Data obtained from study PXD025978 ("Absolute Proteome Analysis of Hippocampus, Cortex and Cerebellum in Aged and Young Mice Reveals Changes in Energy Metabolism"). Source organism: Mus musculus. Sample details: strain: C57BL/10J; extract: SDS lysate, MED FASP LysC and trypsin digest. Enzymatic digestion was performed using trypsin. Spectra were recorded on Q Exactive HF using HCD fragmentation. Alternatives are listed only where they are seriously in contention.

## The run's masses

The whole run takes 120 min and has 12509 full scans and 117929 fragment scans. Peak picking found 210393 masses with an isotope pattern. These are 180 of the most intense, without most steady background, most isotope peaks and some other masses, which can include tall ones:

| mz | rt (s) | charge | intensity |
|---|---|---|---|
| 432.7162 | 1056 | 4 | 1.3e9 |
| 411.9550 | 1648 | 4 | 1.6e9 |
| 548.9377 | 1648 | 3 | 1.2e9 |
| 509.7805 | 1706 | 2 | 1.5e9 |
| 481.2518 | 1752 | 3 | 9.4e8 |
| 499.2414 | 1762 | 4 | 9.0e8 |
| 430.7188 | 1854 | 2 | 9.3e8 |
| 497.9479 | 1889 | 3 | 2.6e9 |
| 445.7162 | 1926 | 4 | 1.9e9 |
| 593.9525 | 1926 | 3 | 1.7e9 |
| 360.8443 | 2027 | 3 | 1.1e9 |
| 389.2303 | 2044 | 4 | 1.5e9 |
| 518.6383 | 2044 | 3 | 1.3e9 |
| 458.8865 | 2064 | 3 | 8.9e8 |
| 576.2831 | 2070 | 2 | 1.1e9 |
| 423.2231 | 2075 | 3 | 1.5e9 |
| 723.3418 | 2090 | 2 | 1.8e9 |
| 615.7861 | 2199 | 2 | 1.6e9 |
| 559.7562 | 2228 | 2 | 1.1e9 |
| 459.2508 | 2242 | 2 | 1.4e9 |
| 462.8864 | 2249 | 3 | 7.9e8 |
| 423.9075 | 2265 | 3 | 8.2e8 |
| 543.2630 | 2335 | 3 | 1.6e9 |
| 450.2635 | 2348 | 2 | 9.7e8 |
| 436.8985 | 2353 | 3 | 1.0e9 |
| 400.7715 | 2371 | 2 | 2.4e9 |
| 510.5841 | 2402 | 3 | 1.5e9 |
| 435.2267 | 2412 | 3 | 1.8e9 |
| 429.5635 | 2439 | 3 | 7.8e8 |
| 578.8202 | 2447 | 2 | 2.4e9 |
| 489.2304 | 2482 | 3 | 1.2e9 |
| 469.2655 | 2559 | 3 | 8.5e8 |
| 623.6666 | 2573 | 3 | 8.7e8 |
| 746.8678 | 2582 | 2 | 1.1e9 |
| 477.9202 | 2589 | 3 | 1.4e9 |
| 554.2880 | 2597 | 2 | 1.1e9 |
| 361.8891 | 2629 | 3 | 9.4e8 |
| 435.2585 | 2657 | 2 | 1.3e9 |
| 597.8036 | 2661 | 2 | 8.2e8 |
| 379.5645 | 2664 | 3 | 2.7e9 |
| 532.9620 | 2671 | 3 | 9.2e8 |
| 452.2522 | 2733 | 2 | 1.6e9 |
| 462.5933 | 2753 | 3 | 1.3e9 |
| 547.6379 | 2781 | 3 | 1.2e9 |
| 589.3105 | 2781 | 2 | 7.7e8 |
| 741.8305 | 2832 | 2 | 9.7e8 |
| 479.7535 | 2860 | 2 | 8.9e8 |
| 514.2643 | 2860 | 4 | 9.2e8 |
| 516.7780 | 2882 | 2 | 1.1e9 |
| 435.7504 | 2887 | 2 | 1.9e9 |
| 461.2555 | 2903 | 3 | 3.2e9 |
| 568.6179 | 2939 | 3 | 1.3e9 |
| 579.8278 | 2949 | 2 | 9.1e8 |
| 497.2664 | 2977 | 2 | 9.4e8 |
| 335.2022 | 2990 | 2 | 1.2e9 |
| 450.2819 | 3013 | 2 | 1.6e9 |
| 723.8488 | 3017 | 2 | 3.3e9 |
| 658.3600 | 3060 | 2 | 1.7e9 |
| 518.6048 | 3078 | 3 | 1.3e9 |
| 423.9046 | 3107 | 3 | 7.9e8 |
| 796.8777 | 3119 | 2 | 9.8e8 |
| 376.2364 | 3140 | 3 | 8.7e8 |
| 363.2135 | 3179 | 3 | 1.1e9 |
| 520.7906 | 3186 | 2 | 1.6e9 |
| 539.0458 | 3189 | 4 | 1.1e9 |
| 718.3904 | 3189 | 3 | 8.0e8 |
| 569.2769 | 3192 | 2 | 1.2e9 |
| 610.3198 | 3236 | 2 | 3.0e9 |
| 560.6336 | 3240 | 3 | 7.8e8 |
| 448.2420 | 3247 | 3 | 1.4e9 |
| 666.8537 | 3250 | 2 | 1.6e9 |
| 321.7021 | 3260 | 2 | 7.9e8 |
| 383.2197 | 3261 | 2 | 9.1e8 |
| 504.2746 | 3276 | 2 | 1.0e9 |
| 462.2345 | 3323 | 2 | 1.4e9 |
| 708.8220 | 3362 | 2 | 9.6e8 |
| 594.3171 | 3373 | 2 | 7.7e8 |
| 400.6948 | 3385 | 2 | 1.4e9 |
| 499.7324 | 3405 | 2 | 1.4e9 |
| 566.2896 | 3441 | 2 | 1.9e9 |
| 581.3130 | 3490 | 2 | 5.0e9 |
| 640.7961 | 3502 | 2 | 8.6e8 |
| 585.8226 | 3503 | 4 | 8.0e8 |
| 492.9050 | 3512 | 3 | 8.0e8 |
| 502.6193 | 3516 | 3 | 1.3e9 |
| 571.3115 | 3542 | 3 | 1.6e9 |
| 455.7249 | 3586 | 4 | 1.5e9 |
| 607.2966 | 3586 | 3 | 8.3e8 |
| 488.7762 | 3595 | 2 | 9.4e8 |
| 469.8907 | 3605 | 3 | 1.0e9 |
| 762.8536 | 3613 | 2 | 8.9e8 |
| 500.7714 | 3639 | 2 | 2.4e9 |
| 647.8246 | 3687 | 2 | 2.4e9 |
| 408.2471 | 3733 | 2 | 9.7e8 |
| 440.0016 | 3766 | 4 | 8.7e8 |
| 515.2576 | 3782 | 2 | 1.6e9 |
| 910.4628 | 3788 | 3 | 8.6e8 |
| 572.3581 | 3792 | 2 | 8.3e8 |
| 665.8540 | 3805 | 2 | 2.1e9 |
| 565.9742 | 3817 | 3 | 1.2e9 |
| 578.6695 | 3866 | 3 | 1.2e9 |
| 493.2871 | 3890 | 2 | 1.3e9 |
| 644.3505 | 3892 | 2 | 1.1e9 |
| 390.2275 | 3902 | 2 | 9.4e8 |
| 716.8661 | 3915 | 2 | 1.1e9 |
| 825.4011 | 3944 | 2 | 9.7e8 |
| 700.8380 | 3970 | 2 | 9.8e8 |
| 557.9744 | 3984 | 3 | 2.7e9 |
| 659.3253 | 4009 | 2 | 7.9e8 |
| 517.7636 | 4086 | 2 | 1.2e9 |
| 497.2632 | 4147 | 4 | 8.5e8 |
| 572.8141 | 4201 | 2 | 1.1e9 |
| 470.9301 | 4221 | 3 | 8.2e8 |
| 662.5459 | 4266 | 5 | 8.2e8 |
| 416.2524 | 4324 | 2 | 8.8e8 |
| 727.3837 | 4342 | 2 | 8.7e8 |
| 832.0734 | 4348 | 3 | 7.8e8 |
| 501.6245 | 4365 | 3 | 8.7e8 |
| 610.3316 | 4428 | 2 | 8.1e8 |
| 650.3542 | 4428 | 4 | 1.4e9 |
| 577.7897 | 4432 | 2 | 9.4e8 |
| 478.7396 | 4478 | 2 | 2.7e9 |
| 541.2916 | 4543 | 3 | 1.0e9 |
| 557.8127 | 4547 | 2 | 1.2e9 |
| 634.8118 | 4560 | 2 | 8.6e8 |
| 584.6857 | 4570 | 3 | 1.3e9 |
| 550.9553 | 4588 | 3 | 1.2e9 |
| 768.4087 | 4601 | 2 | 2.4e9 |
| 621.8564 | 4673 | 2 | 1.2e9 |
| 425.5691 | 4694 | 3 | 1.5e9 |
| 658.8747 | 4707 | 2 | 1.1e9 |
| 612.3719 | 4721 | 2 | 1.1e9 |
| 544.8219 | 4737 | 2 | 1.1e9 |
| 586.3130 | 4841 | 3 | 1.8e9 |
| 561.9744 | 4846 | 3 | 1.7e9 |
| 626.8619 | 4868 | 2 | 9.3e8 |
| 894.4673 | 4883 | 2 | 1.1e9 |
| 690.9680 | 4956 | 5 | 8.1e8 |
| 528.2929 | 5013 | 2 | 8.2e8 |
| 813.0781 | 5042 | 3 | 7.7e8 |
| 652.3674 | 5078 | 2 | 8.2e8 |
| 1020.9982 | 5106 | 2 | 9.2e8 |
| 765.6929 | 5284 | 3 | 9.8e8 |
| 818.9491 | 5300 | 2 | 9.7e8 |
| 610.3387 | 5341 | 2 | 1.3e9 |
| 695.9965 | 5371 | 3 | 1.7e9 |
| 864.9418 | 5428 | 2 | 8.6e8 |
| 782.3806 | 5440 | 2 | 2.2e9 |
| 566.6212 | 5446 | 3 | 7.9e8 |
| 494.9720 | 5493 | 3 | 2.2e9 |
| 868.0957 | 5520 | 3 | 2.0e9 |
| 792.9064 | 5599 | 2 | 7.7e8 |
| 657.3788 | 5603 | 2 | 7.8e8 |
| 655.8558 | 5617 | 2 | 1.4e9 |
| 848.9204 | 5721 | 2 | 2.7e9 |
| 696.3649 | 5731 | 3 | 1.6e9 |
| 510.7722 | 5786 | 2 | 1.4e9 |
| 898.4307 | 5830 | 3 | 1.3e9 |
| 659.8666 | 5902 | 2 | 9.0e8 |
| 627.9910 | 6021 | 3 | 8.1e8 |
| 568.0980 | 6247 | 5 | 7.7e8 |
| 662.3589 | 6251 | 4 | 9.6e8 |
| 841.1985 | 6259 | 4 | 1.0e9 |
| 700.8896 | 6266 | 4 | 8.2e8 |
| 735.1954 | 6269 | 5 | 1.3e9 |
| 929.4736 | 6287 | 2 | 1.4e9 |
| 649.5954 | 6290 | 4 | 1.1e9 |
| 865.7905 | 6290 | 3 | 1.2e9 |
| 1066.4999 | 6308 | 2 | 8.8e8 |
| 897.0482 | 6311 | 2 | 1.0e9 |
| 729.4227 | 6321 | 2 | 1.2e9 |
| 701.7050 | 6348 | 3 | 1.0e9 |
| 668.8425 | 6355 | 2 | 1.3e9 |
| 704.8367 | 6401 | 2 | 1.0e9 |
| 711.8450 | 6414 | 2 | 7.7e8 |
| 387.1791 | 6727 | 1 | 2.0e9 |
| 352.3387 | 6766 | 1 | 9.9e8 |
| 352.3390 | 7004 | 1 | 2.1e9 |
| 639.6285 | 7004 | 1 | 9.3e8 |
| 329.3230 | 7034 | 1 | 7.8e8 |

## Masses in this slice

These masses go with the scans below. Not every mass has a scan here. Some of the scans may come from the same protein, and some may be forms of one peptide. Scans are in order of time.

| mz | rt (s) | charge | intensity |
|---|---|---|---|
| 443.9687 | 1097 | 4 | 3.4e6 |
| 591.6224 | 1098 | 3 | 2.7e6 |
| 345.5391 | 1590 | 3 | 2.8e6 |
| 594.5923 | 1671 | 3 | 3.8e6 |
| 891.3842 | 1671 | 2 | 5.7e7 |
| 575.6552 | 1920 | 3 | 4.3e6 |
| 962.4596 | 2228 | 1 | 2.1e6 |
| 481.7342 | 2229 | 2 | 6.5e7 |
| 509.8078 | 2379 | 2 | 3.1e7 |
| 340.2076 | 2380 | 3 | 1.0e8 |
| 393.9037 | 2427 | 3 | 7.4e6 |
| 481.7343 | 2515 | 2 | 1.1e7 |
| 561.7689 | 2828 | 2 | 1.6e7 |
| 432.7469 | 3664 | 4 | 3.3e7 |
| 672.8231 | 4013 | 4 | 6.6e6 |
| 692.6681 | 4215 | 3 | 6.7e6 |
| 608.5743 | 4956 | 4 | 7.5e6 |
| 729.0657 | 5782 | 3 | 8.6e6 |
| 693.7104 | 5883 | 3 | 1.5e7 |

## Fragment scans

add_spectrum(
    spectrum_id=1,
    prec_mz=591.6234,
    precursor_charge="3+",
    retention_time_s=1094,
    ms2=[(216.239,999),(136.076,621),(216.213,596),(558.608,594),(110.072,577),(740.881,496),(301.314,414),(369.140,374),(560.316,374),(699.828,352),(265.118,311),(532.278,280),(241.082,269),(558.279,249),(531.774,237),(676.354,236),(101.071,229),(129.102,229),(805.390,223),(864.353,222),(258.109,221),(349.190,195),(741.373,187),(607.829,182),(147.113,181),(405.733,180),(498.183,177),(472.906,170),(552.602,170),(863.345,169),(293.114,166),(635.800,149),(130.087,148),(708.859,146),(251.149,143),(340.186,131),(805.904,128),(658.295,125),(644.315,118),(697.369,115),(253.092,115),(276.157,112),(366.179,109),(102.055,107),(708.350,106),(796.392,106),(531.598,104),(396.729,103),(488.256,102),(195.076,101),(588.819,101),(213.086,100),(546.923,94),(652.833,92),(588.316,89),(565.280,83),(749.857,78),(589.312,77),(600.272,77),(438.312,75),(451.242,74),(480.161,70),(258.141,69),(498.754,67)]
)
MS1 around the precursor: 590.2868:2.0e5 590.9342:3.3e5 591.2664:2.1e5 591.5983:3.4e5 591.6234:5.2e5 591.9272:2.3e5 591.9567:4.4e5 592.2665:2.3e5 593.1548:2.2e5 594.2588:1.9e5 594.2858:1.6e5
Peak assignments:
147.113: y1 +K
276.157: y2 +E
607.829: y10(2+)
676.354: y11(2+) +H
451.242: y11(3+)
740.881: y12(2+) +E
805.390: y13(2+) +E
293.114: b2 +YE
658.295: b5 +EHV
600.272: b9(2+)
635.800: b10(2+) +A
699.828: b11(2+) +Q
129.102: y1-H2O
130.087: y1-NH3
258.141: y2-H2O
796.392: y13-H2O(2+)
265.118: a2
366.179: int EHV
101.071: imm(Q)
102.055: imm(E)
110.072: imm(H)
136.076: imm(Y)
Peptide: YEEHVREQQAQVEK (near certain)
Protein: Splicing factor 3B subunit 2 (Sf3b2, Q3UJB0)

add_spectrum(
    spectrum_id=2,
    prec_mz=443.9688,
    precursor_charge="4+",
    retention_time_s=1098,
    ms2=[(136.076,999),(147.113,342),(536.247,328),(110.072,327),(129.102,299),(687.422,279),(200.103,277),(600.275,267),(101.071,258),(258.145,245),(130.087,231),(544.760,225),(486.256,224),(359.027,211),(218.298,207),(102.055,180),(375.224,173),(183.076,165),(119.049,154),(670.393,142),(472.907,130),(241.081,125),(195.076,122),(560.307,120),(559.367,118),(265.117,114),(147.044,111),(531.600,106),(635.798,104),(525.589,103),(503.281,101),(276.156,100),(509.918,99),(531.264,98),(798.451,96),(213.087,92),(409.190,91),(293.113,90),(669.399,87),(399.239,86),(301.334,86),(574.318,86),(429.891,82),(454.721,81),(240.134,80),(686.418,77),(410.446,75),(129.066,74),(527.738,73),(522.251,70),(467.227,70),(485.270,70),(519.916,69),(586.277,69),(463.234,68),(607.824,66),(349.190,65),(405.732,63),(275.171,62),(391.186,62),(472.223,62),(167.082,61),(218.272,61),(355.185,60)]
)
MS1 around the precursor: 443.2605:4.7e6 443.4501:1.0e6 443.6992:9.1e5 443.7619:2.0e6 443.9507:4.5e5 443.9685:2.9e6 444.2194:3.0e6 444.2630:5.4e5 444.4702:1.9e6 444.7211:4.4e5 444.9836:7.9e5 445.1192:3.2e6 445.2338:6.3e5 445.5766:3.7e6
The same neutral mass as scan 1, at another charge and at about the same time. Shared peaks include scan 1's b2, b9(2+), b10(2+), y1, y2 and y10(2+).
Peak assignments:
147.113: y1 +K
276.156: y2 +E
375.224: y3 +V
503.281: y4 +Q
574.318: y5 +A
607.824: y10(2+)
293.113: b2 +YE
472.223: b7(2+)
536.247: b8(2+) +Q
600.275: b9(2+) +Q
635.798: b10(2+) +A
129.102: y1-H2O
130.087: y1-NH3
258.145: y2-H2O
485.270: y4-H2O
486.256: y4-NH3
527.738: b8-NH3(2+)
265.117: a2
200.103: int QA
101.071: imm(Q)
102.055: imm(E)
110.072: imm(H)
136.076: imm(Y)
Peptide: YEEHVREQQAQVEK (near certain)
Protein: Splicing factor 3B subunit 2 (Sf3b2, Q3UJB0)

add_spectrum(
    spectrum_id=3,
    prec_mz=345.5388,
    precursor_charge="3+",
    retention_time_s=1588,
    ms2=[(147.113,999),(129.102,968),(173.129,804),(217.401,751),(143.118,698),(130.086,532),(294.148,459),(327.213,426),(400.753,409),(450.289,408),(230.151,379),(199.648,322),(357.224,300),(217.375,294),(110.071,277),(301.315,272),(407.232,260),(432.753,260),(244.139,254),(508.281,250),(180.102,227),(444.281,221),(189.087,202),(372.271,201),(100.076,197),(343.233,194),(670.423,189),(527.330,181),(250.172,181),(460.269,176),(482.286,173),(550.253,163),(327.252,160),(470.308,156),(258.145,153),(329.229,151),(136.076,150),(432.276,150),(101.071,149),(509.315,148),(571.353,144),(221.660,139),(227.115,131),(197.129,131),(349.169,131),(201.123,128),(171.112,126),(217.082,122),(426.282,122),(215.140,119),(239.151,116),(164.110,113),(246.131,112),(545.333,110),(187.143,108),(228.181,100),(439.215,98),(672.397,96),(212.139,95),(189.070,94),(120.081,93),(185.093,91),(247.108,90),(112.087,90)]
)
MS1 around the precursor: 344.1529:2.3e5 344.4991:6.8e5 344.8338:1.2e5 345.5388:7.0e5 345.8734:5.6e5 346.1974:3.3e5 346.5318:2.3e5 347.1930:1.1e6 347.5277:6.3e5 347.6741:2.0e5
Peak assignments:
147.113: y1 +K
294.148: y2 +M[+15.9949]
407.232: y3 +L
508.281: y4 +T
432.753: y7(2+) +RVT
482.286: y8(2+) +V
171.112: b2 +AV
327.213: b3 +R
164.110: b3(2+)
426.282: b4 +V
527.330: b5 +T
129.102: y1-H2O
130.086: y1-NH3
230.151: y2-CH4SO
343.233: y3-CH4SO
444.281: y4-CH4SO
246.131: y4-NH3(2+)
545.333: y5-CH4SO
400.753: y7-CH4SO(2+)
450.289: y8-CH4SO(2+)
509.315: b5-H2O
143.118: a2
357.224: int RVT
112.087: imm(R-NH3)
Peptide: AVRVTTLM[+15.9949]K (near certain)
Protein: CaM kinase-like vesicle-associated protein (Camkv, Q3UHL1)

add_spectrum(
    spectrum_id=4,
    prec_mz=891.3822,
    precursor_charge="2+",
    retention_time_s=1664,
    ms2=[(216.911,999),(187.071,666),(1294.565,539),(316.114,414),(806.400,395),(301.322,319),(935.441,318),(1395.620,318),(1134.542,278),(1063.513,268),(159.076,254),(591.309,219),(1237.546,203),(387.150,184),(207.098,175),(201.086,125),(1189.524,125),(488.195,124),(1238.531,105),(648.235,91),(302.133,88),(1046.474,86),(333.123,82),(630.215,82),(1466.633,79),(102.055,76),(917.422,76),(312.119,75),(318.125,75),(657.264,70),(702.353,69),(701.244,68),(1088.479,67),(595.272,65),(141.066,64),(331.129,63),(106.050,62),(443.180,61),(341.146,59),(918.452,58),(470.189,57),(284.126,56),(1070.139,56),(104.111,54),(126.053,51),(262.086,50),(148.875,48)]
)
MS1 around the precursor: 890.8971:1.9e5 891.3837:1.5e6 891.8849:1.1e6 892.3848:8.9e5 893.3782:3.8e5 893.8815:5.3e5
Peak assignments:
106.050: y1 +S
207.098: y2 +T
591.309: y5 +RVE
806.400: y7 +SQ
935.441: y8 +E
1134.542: y10 +AQ
1237.546: y11 +C
1294.565: y12 +G
1395.620: y13 +T
187.071: b2 +GE
316.114: b3 +E
387.150: b4 +A
488.195: b5 +T
648.235: b7 +GC
318.125: y3-H2O
917.422: y8-H2O
1046.474: y9-NH3
470.189: b5-H2O
630.215: b7-H2O
159.076: a2
201.086: int EA
262.086: int TGC
284.126: int EAT-H2O
302.133: int EAT
333.123: int ATGC
102.055: imm(E)
Peptide: GEEATGCAQESQRVETS (near certain)
Protein: CaM kinase-like vesicle-associated protein (Camkv, Q3UHL1)

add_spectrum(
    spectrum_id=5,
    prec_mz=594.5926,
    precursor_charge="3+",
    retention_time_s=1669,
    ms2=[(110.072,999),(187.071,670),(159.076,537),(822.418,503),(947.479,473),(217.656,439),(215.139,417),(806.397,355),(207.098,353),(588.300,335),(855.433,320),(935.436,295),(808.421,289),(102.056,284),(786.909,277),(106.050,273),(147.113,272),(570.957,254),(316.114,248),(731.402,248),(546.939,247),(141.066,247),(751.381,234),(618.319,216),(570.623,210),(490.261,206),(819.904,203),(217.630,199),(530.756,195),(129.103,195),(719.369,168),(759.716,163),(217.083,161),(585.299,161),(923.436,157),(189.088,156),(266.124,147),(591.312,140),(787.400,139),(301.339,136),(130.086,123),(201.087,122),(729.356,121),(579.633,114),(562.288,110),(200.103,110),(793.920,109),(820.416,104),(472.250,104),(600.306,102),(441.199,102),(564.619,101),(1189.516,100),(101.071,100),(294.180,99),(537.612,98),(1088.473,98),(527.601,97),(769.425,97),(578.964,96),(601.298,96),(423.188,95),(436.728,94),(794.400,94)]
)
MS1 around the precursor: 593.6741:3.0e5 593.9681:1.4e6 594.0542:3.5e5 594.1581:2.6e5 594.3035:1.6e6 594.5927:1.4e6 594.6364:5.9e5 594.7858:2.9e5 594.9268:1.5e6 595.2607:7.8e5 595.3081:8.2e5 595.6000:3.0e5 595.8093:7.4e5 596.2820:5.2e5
Same neutral mass as scan 4, in a different charge state and at about the same time. The peaks in common include that scan's b2, b3, y1, y2, y5, y7 and y8.
Peak assignments:
106.050: y1 +S
207.098: y2 +T
591.312: y5 +RVE
719.369: y6 +Q
806.397: y7 +S
935.436: y8 +E
187.071: b2 +GE
316.114: b3 +E
189.088: y2-H2O
159.076: a2
101.071: imm(Q)
102.056: imm(E)
Peptide: GEEATGCAQESQRVETS (near certain)
Protein: CaM kinase-like vesicle-associated protein (Camkv, Q3UHL1)

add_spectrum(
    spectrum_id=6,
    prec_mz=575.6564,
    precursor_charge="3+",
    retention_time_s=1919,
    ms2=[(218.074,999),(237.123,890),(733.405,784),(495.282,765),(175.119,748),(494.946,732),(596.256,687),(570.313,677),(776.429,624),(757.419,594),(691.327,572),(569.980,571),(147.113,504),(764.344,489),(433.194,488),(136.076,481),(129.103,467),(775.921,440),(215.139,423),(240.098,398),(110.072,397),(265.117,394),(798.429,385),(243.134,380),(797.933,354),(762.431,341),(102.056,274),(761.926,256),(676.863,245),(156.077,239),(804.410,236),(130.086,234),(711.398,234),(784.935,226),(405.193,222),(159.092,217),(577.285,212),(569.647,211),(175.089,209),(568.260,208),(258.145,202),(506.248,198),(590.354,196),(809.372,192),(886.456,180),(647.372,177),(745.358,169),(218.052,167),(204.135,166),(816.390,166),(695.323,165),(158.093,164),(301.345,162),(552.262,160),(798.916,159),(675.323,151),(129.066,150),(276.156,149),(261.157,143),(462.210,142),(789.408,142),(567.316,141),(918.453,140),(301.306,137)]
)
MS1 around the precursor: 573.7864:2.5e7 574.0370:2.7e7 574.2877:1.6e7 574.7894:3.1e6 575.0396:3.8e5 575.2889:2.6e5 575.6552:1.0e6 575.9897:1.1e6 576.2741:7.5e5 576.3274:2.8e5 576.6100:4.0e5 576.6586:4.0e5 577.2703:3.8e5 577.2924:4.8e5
Peak assignments:
175.119: y1 +R
745.358: y6
816.390: y7 +A
494.946: y12(3+)
243.134: b2 +LE
590.354: b10(2+)
647.372: b11(2+) +N
711.398: b12(2+) +Q
775.921: b13(2+) +E
158.093: y1-NH3
265.117: y4-NH3(2+)
676.863: y11-NH3(2+)
733.405: y12-NH3(2+)
797.933: y13-NH3(2+)
215.139: a2
569.647: precursor-H2O(3+)
569.980: precursor-NH3(3+)
102.056: imm(E)
495.282: y12(3+) M+1
570.313: precursor-NH3(3+) M+1
776.429: b13(2+) M+1
798.429: y13-NH3(2+) M+1
Peptide: LELQRRLAAQNQER (near certain)
Protein: cAMP-regulated phosphoprotein 21 (Arpp21, Q9DCB4)

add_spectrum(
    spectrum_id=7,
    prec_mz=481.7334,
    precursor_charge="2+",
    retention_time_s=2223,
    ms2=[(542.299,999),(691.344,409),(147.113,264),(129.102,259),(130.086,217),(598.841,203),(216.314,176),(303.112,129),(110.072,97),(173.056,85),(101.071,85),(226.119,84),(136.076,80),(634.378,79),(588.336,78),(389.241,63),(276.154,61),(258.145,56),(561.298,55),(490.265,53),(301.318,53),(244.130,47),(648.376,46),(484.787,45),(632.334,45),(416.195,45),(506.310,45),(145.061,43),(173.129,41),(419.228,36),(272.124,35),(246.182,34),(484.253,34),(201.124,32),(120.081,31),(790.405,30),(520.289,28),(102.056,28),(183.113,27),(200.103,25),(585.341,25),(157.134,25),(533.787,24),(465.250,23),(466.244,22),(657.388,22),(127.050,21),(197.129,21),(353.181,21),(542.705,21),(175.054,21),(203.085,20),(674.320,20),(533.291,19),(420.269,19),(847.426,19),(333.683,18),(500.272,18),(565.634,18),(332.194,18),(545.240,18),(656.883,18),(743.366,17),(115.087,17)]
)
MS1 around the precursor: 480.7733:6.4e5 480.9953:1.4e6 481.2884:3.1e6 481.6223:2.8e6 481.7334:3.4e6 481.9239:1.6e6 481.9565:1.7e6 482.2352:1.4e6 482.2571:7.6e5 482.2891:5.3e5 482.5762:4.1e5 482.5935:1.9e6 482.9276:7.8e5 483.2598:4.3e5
Peak assignments:
147.113: y1 +K
276.154: y2 +E
389.241: y3 +I
588.336: y5 +AQ
691.344: y6 +C
790.405: y7 +V
847.426: y8 +G
173.056: b2 +DG
272.124: b3 +V
129.102: y1-H2O
130.086: y1-NH3
258.145: y2-H2O
500.272: y4-NH3
674.320: y6-NH3
145.061: a2
244.130: a3
303.112: int CAQ
416.195: int CAQI
101.071: imm(Q)
102.056: imm(E)
Peptide: DGVCAQIEK (near certain)
Protein: CaM kinase-like vesicle-associated protein (Camkv, Q3UHL1)
Another precursor seems to contribute: QLQNISQAAASGGAK (3+, m/z 481.92): y4 332.194, y5 419.228, b4 484.253, y6 490.265, y7 561.298, y8 632.334

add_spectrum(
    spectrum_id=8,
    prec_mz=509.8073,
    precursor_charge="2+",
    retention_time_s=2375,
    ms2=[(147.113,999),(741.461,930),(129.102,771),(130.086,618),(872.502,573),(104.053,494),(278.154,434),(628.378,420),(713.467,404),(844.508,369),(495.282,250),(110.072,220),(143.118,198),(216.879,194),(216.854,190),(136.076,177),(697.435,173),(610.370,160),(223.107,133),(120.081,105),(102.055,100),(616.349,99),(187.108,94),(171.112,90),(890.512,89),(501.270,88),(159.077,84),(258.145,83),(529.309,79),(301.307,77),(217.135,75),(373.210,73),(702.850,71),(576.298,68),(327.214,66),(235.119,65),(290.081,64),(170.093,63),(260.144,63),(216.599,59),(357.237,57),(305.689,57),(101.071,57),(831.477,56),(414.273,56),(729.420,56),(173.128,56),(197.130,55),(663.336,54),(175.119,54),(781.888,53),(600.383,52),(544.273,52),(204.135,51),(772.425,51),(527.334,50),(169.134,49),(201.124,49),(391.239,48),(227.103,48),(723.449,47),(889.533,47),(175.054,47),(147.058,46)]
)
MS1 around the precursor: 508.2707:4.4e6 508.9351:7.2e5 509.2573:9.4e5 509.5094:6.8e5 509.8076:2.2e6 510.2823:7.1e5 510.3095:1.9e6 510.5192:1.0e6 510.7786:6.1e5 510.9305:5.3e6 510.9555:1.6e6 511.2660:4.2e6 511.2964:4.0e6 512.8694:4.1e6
Relative to scan 3, this peptide measures about 15.99 Da lighter. The peaks in common include that scan's b2, b3, b5 and y1. Moved by the same mass: that scan's y2 to 278.154, y3 to 391.239.
Peak assignments:
147.113: y1 +K
278.154: y2 +M
391.239: y3 +L
171.112: b2 +AV
327.214: b3 +R
527.334: b5 +VT
628.378: b6 +T
741.461: b7 +L
872.502: b8 +M
129.102: y1-H2O
130.086: y1-NH3
260.144: y2-H2O
831.477: y7-NH3
610.370: b6-H2O
305.689: b6-H2O(2+)
723.449: b7-H2O
143.118: a2
600.383: a6
713.467: a7
844.508: a8
173.128: int VT-CO
201.124: int VT
104.053: imm(M)
Peptide: AVRVTTLMK (near certain)
Protein: CaM kinase-like vesicle-associated protein (Camkv, Q3UHL1)

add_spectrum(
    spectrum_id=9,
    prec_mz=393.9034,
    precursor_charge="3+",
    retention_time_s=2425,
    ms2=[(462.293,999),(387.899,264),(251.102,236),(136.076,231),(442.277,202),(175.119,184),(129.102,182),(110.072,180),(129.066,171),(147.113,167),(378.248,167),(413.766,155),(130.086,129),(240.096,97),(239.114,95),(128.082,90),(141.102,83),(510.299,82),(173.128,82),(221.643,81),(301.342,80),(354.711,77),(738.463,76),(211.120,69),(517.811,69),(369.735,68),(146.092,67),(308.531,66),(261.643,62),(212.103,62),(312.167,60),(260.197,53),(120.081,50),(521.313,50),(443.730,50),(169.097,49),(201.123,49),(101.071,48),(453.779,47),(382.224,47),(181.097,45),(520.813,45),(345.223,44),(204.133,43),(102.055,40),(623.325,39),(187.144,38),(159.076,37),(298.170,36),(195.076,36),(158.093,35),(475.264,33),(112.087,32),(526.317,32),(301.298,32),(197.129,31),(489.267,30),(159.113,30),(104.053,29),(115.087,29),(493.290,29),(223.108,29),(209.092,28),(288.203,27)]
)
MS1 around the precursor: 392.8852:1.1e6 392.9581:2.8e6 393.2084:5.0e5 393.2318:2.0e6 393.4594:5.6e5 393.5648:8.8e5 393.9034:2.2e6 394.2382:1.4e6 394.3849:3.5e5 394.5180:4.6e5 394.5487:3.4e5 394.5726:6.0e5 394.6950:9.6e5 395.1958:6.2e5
Peak assignments:
175.119: y1 +R
288.203: y2 +L
378.248: y6(2+)
413.766: y7(2+) +A
462.293: y8(2+) +P
308.531: y8(3+)
526.317: y9(2+) +Q
158.093: y1-NH3
738.463: y6-NH3
369.735: y6-NH3(2+)
453.779: y8-NH3(2+)
517.811: y9-NH3(2+)
239.114: b2-H2O
240.096: b2-NH3
101.071: a1
387.899: precursor-H2O(3+)
141.102: int PA-CO
169.097: int PA
112.087: imm(R-NH3)
Peptide: QQPAPRLTLR (near certain)
Protein: ADP-ribosylation factor-binding protein GGA1 (Gga1, Q8R0H9)

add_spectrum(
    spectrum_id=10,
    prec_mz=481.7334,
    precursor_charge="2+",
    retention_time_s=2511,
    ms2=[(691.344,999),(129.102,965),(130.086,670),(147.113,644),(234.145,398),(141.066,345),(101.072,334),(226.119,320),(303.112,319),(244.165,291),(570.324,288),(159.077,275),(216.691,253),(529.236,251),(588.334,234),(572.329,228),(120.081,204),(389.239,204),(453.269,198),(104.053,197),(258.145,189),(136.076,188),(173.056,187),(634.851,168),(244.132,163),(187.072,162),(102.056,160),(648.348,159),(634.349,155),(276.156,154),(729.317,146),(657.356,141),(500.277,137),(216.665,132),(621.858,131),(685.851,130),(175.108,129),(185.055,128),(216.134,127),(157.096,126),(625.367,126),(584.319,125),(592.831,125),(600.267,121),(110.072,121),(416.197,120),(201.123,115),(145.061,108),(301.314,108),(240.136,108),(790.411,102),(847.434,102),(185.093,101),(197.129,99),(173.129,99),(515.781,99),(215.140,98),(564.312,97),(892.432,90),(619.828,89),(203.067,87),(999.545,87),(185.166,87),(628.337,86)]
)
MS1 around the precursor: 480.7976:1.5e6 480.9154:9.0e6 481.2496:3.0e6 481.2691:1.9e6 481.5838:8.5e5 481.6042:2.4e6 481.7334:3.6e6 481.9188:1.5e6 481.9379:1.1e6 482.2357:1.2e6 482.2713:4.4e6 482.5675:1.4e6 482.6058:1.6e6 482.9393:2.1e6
Same precursor as scan 7, but 5 min later. The peaks in common include scan 7's b2, y1, y2, y3, y5, y6, y7 and y8.
Peak assignments:
147.113: y1 +K
276.156: y2 +E
389.239: y3 +I
588.334: y5 +AQ
691.344: y6 +C
790.411: y7 +V
847.434: y8 +G
173.056: b2 +DG
129.102: y1-H2O
130.086: y1-NH3
258.145: y2-H2O
570.324: y5-H2O
145.061: a2
244.132: a3
303.112: int CAQ
416.197: int CAQI
101.072: imm(Q)
102.056: imm(E)
Peptide: DGVCAQIEK (near certain)
Protein: CaM kinase-like vesicle-associated protein (Camkv, Q3UHL1)

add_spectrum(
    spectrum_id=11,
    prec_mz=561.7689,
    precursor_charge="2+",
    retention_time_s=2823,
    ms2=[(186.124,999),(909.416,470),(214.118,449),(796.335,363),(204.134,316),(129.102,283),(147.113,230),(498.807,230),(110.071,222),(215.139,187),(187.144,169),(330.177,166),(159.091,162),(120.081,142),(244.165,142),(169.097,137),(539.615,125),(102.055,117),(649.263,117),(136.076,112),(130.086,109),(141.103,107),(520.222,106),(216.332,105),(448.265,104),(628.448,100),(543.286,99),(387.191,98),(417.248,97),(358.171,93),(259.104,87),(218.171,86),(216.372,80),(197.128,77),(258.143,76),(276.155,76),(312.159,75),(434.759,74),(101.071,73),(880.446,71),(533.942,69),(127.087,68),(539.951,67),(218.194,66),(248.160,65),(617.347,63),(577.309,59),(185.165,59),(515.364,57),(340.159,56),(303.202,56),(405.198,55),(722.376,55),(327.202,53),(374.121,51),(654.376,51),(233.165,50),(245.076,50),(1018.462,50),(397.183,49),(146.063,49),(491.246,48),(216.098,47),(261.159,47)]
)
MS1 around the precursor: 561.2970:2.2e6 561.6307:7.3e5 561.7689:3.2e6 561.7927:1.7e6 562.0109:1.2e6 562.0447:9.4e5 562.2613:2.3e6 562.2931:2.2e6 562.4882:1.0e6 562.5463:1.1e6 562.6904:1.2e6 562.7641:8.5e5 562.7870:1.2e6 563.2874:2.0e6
Peak assignments:
147.113: y1 +K
276.155: y2 +E
405.198: y3 +E
520.222: y4 +D
649.263: y5 +E
796.335: y6 +F
909.416: y7 +I
214.118: b2 +NV
327.202: b3 +I
129.102: y1-H2O
130.086: y1-NH3
258.143: y2-H2O
387.191: y3-H2O
186.124: a2
233.165: int IF-CO
245.076: int ED
261.159: int IF
374.121: int EDE
102.055: imm(E)
120.081: imm(F)
Peptide: NVIFEDEEK (near certain)
Protein: ADP-ribosylation factor-binding protein GGA1 (Gga1, Q8R0H9)

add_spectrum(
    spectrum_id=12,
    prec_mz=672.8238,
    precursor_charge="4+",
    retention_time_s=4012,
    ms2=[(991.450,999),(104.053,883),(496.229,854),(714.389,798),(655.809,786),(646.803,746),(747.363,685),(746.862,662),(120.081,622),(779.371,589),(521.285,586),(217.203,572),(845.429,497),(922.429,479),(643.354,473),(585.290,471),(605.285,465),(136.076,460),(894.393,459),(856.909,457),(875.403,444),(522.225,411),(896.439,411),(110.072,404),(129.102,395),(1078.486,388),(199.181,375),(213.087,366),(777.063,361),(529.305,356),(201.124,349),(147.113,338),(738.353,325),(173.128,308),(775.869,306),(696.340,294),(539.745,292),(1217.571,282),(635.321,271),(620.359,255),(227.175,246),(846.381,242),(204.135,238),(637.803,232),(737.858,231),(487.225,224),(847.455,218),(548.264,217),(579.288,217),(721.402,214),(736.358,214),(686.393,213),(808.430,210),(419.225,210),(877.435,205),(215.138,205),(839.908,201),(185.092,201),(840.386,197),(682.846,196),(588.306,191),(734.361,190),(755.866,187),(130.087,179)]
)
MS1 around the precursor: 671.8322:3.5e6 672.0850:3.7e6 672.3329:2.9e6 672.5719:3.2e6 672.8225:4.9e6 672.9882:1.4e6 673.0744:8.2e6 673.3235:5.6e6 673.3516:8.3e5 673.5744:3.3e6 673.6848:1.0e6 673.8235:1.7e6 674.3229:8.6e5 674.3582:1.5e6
Peak assignments:
147.113: y1 +K
521.285: y4 +MSR
620.359: y5 +V
721.402: y6 +T
808.430: y7 +S
1217.571: y10 +YDM
734.361: y12(2+) +HI
856.909: y15(2+) +GST
922.429: y16(2+) +M
529.305: b5
643.354: b7 +GG
714.389: b8 +A
845.429: b9 +M
736.358: b15(2+)
875.403: b17(2+) +YD
129.102: y1-H2O
130.087: y1-NH3
775.869: y13-H2O(2+)
686.393: a8
104.053: imm(M)
110.072: imm(H)
136.076: imm(Y)
Peptide: RTATVGGAMMGSTHIYDMSTVMSRK (near certain)
Protein: Splicing factor 3B subunit 2 (Sf3b2, Q3UJB0)

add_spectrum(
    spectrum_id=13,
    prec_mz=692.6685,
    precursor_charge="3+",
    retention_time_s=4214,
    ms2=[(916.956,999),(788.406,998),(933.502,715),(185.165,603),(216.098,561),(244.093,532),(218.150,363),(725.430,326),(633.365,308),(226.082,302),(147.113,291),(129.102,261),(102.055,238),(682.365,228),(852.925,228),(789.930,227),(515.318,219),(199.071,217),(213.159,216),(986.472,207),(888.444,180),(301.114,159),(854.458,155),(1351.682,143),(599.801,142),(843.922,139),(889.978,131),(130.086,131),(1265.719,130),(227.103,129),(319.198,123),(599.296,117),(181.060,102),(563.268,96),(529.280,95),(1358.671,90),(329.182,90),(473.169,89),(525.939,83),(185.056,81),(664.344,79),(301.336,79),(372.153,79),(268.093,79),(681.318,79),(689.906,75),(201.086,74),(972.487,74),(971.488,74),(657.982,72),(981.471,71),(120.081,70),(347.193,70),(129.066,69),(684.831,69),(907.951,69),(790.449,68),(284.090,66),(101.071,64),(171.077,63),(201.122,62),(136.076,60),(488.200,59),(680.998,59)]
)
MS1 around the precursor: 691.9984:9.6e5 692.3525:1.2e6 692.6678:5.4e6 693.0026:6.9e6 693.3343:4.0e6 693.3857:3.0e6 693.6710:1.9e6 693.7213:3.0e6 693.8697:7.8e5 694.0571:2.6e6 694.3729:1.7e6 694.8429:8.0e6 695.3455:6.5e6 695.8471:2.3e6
Peak assignments:
147.113: y1 +K
218.150: y2 +A
347.193: y3 +E
563.268: y5 +SE
682.365: y12(2+)
788.406: y14(2+) +PD
852.925: y15(2+) +E
888.444: y16(2+) +A
916.956: y17(2+) +G
244.093: b2 +NE
301.114: b3 +G
372.153: b4 +A
129.102: y1-H2O
130.086: y1-NH3
201.122: y2-NH3
329.182: y3-H2O
843.922: y15-H2O(2+)
907.951: y17-H2O(2+)
226.082: b2-H2O
284.090: b3-NH3
216.098: a2
101.071: int GA-CO
129.066: int GA
201.086: int AE
227.103: int EP
102.055: imm(E)
Peptide: NEGAEPDLIRSSLMSEEAK (near certain)
Protein: Syntaxin-8 (Stx8, O88983)

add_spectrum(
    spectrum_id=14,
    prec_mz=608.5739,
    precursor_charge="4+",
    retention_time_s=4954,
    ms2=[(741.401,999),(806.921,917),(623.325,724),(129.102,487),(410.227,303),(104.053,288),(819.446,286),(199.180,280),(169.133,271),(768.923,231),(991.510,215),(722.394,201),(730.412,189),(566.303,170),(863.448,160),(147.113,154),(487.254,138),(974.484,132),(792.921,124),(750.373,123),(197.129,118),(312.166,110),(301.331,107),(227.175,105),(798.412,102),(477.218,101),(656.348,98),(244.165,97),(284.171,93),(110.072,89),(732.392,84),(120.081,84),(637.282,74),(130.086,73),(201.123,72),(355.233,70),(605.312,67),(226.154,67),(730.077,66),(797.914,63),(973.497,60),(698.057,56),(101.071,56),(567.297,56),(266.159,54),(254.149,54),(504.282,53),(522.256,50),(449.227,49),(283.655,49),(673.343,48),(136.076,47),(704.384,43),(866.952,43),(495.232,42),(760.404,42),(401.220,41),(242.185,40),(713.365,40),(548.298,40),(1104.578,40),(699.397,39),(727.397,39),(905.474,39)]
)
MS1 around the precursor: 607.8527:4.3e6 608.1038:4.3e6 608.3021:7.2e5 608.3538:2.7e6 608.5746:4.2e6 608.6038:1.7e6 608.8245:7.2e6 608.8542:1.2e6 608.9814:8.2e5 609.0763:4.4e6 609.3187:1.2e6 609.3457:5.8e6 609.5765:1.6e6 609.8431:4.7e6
Peak assignments:
147.113: y1 +K
284.171: y2 +H
566.303: y5 +PNA
283.655: y5(2+)
623.325: y6 +G
312.166: y6(2+)
722.394: y7 +V
819.446: y8 +P
410.227: y8(2+)
226.154: b2 +KP
656.348: b12(2+)
741.401: b14(2+) +LG
806.921: b15(2+) +M
129.102: y1-H2O
130.086: y1-NH3
266.159: y2-H2O
732.392: b14-H2O(2+)
797.914: b15-H2O(2+)
798.412: b15-NH3(2+)
973.497: b19-NH3(2+)
169.133: int PV-CO
197.129: int PV
201.123: int LS
254.149: int PVG
104.053: imm(M)
110.072: imm(H)
Peptide: KPGDLSDELRISLGMPVGPNAHK (very likely)
Protein: Splicing factor 3B subunit 2 (Sf3b2, Q3UJB0)
Another precursor seems to contribute: IIQLLDDYPK (2+, m/z 609.34): b2 227.175, y2 244.165, b3 355.233, y4 522.256, y5 637.282, y7 863.448, y8 991.510

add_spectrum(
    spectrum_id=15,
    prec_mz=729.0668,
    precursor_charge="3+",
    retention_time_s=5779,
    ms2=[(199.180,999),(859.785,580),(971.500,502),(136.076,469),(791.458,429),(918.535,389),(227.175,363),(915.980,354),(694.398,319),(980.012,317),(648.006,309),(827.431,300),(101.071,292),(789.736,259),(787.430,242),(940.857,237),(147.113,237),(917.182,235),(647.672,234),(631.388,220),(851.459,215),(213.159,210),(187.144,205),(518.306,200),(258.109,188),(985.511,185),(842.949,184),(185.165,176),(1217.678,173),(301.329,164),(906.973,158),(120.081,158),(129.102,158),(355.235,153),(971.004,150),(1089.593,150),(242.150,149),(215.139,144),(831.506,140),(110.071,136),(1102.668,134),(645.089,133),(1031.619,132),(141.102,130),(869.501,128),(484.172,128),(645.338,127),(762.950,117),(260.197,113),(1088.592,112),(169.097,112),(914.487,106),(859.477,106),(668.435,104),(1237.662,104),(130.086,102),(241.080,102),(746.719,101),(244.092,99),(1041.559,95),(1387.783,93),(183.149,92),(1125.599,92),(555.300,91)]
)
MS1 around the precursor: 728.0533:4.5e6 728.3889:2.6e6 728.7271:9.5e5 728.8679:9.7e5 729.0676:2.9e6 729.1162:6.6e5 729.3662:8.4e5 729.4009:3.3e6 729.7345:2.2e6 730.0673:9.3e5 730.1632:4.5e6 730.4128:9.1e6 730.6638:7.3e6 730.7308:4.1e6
Peak assignments:
147.113: y1 +K
518.306: y4 +SRQ
631.388: y5 +I
831.506: y7 +SI
918.535: y8 +S
1031.619: y9 +L
1217.678: y11 +DA
1387.783: y13 +GL
694.398: y13(2+)
787.430: y15(2+) +DA
851.459: y16(2+) +Q
915.980: y17(2+) +E
980.012: y18(2+) +Q
227.175: b2 +II
355.235: b3 +Q
129.102: y1-H2O
130.086: y1-NH3
842.949: y16-NH3(2+)
906.973: y17-H2O(2+)
971.004: y18-H2O(2+)
971.500: y18-NH3(2+)
199.180: a2
242.150: int IQ
244.092: int QD
258.109: int QE
101.071: imm(Q)
Peptide: IIQEQDAGLDALSSIISRQK (near certain)
Protein: Syntaxin-8 (Stx8, O88983)

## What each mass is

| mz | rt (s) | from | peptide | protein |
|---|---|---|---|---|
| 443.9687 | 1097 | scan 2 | YEEHVREQQAQVEK | Sf3b2 |
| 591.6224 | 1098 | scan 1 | YEEHVREQQAQVEK | Sf3b2 |
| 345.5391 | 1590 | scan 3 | AVRVTTLM[+15.9949]K | Camkv |
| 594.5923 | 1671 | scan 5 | GEEATGCAQESQRVETS | Camkv |
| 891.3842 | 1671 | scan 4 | GEEATGCAQESQRVETS | Camkv |
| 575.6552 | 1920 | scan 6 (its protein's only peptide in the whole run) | LELQRRLAAQNQER | Arpp21 (rests on one peptide) |
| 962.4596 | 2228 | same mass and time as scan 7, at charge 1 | DGVCAQIEK | Camkv |
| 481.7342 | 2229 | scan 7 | DGVCAQIEK | Camkv |
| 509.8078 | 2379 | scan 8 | AVRVTTLMK | Camkv |
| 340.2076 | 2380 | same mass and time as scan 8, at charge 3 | AVRVTTLMK | Camkv |
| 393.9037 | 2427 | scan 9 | QQPAPRLTLR | Gga1 |
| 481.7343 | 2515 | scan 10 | DGVCAQIEK | Camkv |
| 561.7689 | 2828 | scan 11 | NVIFEDEEK | Gga1 |
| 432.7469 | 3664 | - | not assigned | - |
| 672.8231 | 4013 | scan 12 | RTATVGGAMMGSTHIYDMSTVMSRK | Sf3b2 |
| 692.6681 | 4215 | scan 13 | NEGAEPDLIRSSLMSEEAK | Stx8 |
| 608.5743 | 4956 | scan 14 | KPGDLSDELRISLGMPVGPNAHK | Sf3b2 |
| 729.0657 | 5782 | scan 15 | IIQEQDAGLDALSSIISRQK | Stx8 |
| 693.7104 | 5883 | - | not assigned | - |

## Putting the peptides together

- Scans 1, 2, 12 and 14: 3 peptides of Splicing factor 3B subunit 2 (Sf3b2, Q3UJB0). These scans cover residues 588-610, 774-798 and 827-840 of its 878 residues.
- Scans 3, 4, 5, 7, 8 and 10: 3 peptides of CaM kinase-like vesicle-associated protein (Camkv, Q3UHL1). These scans cover residues 298-306, 316-324 and 496-512 of its 512 residues.
- Scans 9 and 11: 2 peptides of ADP-ribosylation factor-binding protein GGA1 (Gga1, Q8R0H9). These scans cover residues 166-174 and 446-455 of its 635 residues.
- Scans 13 and 15: 2 peptides of Syntaxin-8 (Stx8, O88983). These scans cover residues 99-117 and 147-166 of its 236 residues.